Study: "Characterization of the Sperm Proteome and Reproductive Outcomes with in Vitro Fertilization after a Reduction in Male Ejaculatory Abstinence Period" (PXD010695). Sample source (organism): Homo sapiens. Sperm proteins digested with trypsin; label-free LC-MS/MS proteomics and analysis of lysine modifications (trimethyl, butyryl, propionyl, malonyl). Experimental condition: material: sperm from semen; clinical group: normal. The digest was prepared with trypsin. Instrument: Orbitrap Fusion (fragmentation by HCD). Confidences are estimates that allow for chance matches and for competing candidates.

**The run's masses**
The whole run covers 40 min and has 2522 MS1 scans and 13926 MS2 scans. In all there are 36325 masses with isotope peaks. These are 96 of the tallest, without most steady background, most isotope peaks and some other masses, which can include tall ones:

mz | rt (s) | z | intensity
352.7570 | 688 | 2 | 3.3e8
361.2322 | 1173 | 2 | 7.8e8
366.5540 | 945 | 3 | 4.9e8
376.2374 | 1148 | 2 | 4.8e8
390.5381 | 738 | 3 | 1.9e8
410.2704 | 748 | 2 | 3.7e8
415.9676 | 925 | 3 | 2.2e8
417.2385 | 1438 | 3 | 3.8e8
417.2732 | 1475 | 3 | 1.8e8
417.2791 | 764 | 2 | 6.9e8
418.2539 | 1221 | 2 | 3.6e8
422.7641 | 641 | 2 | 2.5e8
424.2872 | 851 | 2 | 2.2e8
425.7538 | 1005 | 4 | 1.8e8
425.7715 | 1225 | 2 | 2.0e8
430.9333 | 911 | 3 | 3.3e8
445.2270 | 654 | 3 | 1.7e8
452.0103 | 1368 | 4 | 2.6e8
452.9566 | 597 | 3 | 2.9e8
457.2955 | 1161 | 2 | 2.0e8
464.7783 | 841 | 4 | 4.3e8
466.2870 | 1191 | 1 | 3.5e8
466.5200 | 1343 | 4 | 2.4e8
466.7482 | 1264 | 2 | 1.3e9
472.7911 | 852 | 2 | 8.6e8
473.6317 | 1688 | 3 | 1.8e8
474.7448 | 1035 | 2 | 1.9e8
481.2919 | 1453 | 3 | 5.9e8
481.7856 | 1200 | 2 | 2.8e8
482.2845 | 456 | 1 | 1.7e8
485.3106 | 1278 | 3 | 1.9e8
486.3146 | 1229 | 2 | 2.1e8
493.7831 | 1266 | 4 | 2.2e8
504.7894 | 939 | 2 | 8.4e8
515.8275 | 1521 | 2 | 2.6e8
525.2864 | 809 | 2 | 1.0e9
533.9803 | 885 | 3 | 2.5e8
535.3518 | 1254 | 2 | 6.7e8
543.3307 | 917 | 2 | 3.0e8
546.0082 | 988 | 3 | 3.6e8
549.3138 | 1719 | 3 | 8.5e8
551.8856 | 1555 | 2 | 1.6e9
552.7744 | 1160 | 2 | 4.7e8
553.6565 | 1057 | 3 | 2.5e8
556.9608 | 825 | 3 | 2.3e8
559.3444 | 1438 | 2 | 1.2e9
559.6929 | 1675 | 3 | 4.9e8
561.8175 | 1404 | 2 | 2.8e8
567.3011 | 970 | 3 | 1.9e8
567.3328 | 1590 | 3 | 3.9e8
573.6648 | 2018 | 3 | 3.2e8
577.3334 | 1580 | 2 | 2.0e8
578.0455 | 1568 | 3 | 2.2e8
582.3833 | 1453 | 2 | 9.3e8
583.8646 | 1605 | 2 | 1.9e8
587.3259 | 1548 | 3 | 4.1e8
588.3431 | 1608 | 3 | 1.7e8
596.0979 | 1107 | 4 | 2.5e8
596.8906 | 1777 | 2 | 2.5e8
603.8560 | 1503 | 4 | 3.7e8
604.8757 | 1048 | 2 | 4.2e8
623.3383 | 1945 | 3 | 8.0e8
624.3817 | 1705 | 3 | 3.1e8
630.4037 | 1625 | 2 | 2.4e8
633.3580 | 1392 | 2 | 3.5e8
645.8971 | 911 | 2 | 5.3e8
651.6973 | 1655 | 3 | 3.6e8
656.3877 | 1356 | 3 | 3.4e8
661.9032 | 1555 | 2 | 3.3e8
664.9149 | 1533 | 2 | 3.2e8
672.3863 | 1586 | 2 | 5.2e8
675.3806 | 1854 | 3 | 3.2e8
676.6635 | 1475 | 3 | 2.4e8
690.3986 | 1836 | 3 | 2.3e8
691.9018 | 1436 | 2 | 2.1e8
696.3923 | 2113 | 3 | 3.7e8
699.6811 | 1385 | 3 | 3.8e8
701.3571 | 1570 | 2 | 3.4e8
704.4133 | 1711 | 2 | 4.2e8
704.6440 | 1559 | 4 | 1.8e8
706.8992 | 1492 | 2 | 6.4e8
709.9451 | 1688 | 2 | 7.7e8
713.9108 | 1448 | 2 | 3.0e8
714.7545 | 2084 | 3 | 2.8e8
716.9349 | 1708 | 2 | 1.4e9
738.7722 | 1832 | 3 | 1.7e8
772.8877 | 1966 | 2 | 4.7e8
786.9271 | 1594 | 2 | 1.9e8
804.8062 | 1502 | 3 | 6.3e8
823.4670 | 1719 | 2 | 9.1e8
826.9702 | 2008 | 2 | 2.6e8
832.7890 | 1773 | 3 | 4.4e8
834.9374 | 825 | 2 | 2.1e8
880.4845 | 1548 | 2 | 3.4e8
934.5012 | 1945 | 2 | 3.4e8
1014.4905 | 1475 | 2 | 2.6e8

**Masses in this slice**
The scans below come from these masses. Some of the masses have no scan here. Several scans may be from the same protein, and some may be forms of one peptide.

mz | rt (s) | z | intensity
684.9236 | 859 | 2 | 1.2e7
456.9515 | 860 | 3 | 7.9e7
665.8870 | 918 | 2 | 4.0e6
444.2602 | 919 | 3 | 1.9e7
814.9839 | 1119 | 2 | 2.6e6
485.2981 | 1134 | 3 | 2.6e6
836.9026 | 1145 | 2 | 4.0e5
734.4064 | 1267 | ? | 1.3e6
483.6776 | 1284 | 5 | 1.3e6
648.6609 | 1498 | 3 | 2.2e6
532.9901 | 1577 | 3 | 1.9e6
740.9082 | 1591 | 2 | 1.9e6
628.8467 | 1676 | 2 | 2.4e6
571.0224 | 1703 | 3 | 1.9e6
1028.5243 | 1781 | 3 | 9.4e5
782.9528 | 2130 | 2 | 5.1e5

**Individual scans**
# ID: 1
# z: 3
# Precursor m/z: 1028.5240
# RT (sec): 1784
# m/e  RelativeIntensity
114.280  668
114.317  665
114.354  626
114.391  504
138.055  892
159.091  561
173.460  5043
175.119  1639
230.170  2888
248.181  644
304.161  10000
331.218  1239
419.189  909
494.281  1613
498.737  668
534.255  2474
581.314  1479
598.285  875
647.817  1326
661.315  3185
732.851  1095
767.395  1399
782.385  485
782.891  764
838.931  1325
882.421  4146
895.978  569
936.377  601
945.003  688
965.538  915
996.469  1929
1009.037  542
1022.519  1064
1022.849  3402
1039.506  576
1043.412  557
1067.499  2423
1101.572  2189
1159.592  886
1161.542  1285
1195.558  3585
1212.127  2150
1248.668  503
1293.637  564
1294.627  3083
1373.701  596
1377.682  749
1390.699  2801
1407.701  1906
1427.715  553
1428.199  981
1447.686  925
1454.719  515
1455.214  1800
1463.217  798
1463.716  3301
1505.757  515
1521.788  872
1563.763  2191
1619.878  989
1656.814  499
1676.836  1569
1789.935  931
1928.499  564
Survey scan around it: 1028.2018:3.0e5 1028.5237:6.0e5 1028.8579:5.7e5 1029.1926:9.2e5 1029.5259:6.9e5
Proposed peptide: (tmt)-TYSWDNAQVILVGNK(tmt)C(cam)DLEDER 0.99
Peak identities: 159.091 W immonium, 175.119 y1, 230.170 tag ion, 304.161 y2, 331.218 b1, 419.189 y3, 494.281 b2, 581.314 b3, 661.315 y5, 732.851 y10^2, 767.395 b4, 782.385 y11^2, 782.891 y11^2 isotope, 838.931 y12^2, 882.421 b5, 936.377 y7, 945.003 y14^2, 996.469 b6, 1009.037 y15^2, 1022.519 precursor-18^3, 1022.849 precursor-17^3, 1039.506 a7, 1067.499 b7, 1101.572 y17^2, 1195.558 b8, 1212.127 b17^2, 1293.637 y8, 1294.627 b9, 1390.699 b20^2, 1407.701 b10, 1455.214 b21^2, 1563.763 y11, 1676.836 y12, 1789.935 y13

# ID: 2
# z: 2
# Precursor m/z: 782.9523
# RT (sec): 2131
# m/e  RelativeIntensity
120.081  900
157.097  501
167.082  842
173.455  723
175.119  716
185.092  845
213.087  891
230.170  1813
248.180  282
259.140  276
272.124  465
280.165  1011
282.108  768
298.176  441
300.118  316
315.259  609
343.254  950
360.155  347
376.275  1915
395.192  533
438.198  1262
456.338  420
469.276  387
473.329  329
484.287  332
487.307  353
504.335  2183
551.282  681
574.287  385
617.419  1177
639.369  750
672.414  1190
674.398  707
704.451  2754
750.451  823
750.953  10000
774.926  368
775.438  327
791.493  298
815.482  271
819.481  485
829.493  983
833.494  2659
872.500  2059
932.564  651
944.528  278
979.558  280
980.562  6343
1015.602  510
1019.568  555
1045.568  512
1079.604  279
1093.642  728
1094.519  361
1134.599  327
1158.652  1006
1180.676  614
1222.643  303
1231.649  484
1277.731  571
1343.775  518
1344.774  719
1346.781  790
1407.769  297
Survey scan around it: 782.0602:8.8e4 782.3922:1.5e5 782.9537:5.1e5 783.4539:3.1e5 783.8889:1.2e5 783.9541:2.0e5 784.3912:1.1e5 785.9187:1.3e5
Proposed peptide: (tmt)-IITDFLM(ox)PLTR 0.90
Peak identities: 120.081 F immonium, 175.119 y1, 230.170 tag ion, 259.140 y2-17, 315.259 a1, 343.254 b1, 456.338 b2, 469.276 y4-17, 672.414 b4, 750.953 precursor-64^2, 819.481 b5, 829.493 y7-64, 932.564 b6, 1015.602 b7-64, 1045.568 y9-64, 1079.604 b7, 1158.652 b8-18, 1222.643 y10

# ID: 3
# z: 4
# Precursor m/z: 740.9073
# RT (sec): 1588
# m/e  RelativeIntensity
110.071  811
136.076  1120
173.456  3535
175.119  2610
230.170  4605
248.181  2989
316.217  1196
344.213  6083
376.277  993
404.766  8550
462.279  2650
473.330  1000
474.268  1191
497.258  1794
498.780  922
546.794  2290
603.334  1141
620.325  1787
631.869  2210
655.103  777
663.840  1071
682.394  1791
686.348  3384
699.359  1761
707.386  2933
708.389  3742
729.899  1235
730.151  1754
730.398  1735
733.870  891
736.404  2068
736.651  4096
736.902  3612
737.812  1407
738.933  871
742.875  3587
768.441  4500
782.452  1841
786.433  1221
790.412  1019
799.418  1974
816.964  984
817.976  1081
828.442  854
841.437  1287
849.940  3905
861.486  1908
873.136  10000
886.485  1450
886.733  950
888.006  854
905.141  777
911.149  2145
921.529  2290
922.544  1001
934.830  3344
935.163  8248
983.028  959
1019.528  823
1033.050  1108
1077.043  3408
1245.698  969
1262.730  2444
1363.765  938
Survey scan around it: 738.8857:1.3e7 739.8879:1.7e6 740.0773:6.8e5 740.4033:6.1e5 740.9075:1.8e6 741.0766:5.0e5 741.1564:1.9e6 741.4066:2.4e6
Proposed peptide: unassigned

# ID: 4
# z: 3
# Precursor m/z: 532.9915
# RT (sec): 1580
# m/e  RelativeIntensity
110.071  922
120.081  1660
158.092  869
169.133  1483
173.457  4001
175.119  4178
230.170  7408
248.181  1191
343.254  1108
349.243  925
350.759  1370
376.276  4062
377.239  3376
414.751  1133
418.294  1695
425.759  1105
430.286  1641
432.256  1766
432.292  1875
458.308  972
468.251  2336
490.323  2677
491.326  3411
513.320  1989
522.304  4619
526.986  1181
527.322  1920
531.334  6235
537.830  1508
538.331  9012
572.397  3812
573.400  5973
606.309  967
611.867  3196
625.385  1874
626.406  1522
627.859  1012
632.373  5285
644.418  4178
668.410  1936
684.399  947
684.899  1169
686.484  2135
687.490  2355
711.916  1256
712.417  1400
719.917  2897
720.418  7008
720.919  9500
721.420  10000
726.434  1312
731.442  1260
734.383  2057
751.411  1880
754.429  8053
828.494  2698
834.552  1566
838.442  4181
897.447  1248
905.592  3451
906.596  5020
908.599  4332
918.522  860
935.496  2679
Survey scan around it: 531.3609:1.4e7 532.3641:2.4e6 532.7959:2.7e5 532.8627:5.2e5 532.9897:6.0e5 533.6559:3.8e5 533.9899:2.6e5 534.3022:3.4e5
Proposed peptide: (tmt)-LK(tmt)YPDFLSR 0.99
Peak identities: 120.081 F immonium, 158.092 y1-17, 175.119 y1, 230.170 tag ion, 343.254 b1, 350.759 b2^2, 432.292 b3^2, 522.304 y4, 526.986 precursor-18^3, 527.322 precursor-18^3 isotope, 538.331 b5^2, 611.867 b6^2, 627.859 y8^2, 668.410 b7^2, 734.383 y6, 897.447 y7

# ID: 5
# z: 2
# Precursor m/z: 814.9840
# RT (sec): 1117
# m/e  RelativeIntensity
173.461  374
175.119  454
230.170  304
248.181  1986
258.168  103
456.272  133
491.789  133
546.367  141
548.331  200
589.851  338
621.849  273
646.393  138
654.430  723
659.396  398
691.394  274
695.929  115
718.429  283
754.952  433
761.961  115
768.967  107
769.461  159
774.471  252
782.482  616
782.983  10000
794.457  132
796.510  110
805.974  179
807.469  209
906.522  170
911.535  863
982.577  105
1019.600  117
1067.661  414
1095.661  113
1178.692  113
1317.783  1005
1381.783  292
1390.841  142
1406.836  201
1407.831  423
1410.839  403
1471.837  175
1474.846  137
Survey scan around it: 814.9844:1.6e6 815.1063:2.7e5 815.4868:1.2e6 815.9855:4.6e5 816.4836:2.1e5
Proposed peptide: unidentified

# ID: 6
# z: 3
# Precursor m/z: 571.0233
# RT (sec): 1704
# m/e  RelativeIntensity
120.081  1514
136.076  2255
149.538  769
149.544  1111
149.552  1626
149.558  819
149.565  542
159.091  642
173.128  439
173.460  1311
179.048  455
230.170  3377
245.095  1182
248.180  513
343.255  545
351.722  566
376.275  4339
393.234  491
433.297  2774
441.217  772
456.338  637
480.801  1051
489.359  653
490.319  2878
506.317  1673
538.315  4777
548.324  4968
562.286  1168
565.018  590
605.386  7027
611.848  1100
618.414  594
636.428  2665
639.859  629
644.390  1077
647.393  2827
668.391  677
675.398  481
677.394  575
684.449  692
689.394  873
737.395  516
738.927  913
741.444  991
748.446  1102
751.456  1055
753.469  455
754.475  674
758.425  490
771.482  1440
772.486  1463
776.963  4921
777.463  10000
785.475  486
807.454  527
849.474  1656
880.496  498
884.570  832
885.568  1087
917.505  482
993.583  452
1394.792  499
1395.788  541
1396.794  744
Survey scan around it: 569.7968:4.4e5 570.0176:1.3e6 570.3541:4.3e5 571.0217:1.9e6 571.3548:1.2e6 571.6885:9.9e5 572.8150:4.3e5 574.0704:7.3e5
Proposed peptide: (tmt)-MK(tmt)LEDFIK(tmt) 0.90
Peak identities: 120.081 F immonium, 230.170 tag ion, 376.275 y1, 480.801 b4^2, 489.359 y2, 538.315 b5^2, 565.018 precursor-18^3, 611.848 b6^2, 618.414 y3-18, 636.428 y3, 668.391 b7^2, 751.456 y4, 880.496 y5, 993.583 y6

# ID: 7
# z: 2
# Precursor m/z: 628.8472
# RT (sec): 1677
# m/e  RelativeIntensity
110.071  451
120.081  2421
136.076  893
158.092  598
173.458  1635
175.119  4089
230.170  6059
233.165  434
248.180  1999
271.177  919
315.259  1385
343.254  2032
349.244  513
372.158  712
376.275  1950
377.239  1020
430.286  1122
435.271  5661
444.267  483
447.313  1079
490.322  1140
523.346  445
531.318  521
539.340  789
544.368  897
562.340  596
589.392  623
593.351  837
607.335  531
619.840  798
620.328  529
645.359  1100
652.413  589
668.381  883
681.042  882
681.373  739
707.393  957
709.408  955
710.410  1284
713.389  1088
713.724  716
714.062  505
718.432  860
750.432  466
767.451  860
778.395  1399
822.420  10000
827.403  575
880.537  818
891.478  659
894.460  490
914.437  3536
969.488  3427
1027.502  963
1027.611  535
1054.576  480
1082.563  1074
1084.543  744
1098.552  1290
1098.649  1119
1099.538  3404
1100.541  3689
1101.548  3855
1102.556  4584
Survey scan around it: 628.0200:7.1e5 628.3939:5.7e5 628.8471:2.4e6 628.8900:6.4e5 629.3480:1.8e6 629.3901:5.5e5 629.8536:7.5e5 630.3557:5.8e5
Proposed peptide: (tmt)-ISYNDFLR 0.99
Peak identities: 120.081 F immonium, 136.076 Y immonium, 158.092 y1-17, 175.119 y1, 230.170 tag ion, 271.177 y2-17, 315.259 a1, 343.254 b1, 430.286 b2, 435.271 y3, 593.351 b3, 619.840 precursor-18^2, 620.328 precursor-17^2, 707.393 b4, 822.420 b5, 827.403 y6, 914.437 y7, 969.488 b6, 1054.576 a7, 1082.563 b7

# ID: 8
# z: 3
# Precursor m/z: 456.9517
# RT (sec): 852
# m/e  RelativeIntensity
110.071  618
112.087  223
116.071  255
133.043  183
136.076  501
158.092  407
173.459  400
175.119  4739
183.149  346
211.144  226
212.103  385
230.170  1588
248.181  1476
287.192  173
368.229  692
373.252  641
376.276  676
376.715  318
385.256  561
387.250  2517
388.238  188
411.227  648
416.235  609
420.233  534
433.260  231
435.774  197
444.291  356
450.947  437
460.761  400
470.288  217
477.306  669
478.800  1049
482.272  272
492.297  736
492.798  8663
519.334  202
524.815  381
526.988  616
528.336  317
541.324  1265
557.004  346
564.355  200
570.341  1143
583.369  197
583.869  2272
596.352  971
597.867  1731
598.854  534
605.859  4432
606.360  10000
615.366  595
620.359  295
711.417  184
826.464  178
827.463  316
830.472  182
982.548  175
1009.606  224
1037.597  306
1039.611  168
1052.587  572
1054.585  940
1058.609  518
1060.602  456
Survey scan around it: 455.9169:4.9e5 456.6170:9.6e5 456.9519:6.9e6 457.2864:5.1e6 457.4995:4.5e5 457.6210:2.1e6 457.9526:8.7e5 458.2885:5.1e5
Proposed peptide: (tmt)-GEK(tmt)PNPLR 0.99
Peak identities: 112.087 R-17 immonium, 158.092 y1-17, 175.119 y1, 230.170 tag ion, 287.192 b1, 368.229 y3-17, 385.256 y3, 387.250 b3^2, 388.238 a2, 416.235 b2, 435.774 b4^2, 450.947 precursor-18^3, 477.306 y6^2, 482.272 y4-17, 492.798 b5^2, 541.324 b6^2, 596.352 y5, 597.867 b7^2

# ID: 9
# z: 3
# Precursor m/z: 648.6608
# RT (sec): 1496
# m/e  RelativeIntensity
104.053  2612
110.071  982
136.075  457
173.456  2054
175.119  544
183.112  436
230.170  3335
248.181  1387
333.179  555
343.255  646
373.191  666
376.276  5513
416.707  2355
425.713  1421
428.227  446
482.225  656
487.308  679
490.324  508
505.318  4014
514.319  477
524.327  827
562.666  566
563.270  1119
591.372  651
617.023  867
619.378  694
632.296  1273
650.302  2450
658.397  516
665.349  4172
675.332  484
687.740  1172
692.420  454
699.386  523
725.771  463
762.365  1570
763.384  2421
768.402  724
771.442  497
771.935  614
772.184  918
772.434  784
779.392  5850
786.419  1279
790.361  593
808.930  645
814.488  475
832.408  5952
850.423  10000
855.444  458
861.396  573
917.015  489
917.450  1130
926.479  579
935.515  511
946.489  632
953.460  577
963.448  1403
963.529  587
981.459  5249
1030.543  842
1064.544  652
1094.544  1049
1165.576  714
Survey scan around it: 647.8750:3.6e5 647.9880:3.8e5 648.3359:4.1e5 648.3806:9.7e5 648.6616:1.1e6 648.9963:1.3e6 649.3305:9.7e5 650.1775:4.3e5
Proposed peptide: (tmt)-M(ox)DASLSMLANC(cam)EK(tmt) 0.99
Peak identities: 104.053 M immonium, 230.170 tag ion, 333.179 y3^2, 376.276 y1, 487.308 y2-18, 505.318 y2, 563.270 b3, 632.296 b4-18, 650.302 b4, 665.349 y3, 699.386 b5-64, 762.365 y4-17, 763.384 b5, 779.392 y4, 786.419 b6-64, 832.408 b6-18, 850.423 b6, 946.489 y6-17, 953.460 a7, 963.448 b7-18, 981.459 b7, 1030.543 b8-64, 1094.544 b8, 1165.576 b9

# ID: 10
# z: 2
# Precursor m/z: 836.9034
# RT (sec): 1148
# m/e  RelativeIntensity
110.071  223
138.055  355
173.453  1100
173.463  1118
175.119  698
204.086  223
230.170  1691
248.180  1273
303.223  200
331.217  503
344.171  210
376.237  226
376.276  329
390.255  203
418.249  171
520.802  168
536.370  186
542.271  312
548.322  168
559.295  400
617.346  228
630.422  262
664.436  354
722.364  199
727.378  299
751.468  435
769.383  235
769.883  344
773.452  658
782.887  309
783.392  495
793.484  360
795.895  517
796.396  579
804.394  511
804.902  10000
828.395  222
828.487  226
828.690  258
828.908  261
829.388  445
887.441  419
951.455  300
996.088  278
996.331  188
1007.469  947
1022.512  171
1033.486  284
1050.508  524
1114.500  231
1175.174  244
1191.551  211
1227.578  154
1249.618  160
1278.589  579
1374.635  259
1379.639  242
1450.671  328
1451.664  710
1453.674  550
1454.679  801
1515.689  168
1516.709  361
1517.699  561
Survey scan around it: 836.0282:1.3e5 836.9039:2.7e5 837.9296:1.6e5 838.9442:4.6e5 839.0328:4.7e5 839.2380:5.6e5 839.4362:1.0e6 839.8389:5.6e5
Proposed peptide: (tmt)-TSGTM(ox)NNYPTWR 0.90
Peak identities: 175.119 y1, 230.170 tag ion, 303.223 a1, 331.217 b1, 344.171 y2-17, 390.255 a2, 418.249 b2, 542.271 y4-17, 559.295 y4, 722.364 y5, 804.902 precursor-64^2, 828.395 precursor-17^2, 887.441 b7-64, 1033.486 y8-64, 1050.508 b8-64, 1114.500 b8, 1191.551 y10-64, 1278.589 y11-64

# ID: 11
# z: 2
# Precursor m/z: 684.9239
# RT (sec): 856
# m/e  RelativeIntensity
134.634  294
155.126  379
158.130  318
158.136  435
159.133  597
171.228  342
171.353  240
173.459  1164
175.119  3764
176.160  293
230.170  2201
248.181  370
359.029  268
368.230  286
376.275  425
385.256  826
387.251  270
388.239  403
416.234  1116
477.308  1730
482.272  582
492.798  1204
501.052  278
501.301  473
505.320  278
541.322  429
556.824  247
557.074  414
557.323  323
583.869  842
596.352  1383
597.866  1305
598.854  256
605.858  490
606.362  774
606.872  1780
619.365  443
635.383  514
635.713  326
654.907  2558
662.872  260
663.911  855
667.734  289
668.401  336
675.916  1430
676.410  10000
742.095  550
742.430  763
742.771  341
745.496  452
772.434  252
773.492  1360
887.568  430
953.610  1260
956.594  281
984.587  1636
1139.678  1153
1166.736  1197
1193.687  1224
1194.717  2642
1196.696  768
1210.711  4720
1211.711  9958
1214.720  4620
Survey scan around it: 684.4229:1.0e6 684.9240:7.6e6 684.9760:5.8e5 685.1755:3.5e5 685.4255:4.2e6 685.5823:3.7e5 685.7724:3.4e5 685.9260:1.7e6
Same neutral mass as scan 8, at another charge and at about the same time. Shared peaks include scan 8's b2, b5^2, b6^2, b7^2, y1, y3, y5 and y6^2.
Proposed peptide: (tmt)-GEK(tmt)PNPLR 0.95
Peak identities: 175.119 y1, 230.170 tag ion, 368.230 y3-17, 385.256 y3, 388.239 a2, 416.234 b2, 477.308 y6^2, 482.272 y4-17, 492.798 b5^2, 541.322 b6^2, 596.352 y5, 597.866 b7^2, 675.916 precursor-18^2, 676.410 precursor-17^2, 745.496 a3, 773.492 b3, 953.610 y6, 956.594 a5, 984.587 b5, 1166.736 a7, 1194.717 b7

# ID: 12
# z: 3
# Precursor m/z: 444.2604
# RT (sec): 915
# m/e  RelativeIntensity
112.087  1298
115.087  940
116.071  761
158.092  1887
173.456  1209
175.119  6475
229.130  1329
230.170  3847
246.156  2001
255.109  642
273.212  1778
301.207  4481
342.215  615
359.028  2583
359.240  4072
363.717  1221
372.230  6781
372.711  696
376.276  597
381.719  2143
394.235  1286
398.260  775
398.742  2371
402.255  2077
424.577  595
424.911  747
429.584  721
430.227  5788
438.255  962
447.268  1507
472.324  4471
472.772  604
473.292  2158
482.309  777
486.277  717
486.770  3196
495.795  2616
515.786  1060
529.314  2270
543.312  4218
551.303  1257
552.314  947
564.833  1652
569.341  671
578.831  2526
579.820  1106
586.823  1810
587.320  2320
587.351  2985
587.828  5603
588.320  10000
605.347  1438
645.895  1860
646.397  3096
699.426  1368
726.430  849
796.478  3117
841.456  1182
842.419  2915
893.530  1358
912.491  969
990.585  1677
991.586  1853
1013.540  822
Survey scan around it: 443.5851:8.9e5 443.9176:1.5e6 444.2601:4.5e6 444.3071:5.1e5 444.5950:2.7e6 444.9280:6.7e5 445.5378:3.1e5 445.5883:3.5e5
Proposed peptide: (tmt)-ATADRDILAR 0.99
Peak identities: 112.087 R-17 immonium, 158.092 y1-17, 175.119 y1, 229.130 y2-17, 230.170 tag ion, 246.156 y2, 273.212 a1, 301.207 b1, 342.215 y3-17, 359.240 y3, 363.717 y6-17^2, 372.230 y6^2, 372.711 b5^2, 402.255 b2, 430.227 b6^2, 438.255 precursor-18^3, 472.324 y4, 473.292 b3, 486.770 b7^2, 515.786 y9^2, 543.312 b8^2, 569.341 y5-18, 578.831 b9^2, 587.351 y5, 588.320 b4, 726.430 y6-17, 841.456 y7-17, 842.419 b6-17, 912.491 y8-17, 1013.540 y9-17

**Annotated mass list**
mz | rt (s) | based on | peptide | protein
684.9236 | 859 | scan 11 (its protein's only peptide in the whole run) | (tmt)-GEK(tmt)PNPLR | PAFAH1B2 (rests on one peptide)
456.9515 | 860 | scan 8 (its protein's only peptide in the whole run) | (tmt)-GEK(tmt)PNPLR | PAFAH1B2 (rests on one peptide)
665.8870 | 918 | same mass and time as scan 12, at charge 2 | (tmt)-ATADRDILAR | EFCAB6
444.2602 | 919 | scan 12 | (tmt)-ATADRDILAR | EFCAB6
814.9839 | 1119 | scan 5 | unlabelled | -
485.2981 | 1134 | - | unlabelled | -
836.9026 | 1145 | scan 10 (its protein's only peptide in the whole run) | (tmt)-TSGTM(ox)NNYPTWR | MICAL1 (rests on one peptide)
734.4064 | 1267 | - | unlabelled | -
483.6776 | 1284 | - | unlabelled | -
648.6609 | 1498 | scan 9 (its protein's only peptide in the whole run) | (tmt)-M(ox)DASLSMLANC(cam)EK(tmt) | DNAL1 (rests on one peptide)
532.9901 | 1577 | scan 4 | (tmt)-LK(tmt)YPDFLSR | EFCAB6
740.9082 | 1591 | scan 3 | unlabelled | -
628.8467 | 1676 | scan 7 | (tmt)-ISYNDFLR | EFCAB6
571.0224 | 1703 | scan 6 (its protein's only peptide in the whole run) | (tmt)-MK(tmt)LEDFIK(tmt) | IQSEC1 (rests on one peptide)
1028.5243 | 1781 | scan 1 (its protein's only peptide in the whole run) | (tmt)-TYSWDNAQVILVGNK(tmt)C(cam)DLEDER | RAB3D (rests on one peptide)
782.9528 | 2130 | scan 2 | (tmt)-IITDFLM(ox)PLTR | EFCAB6

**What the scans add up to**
- Scans 2, 4, 7 and 12: 4 peptides of EF-hand calcium-binding domain-containing protein 6 (EFCAB6, Q5THR3). These scans cover residues 98-108, 1160-1169, 1232-1240 and 1490-1497 of its 1501 residues.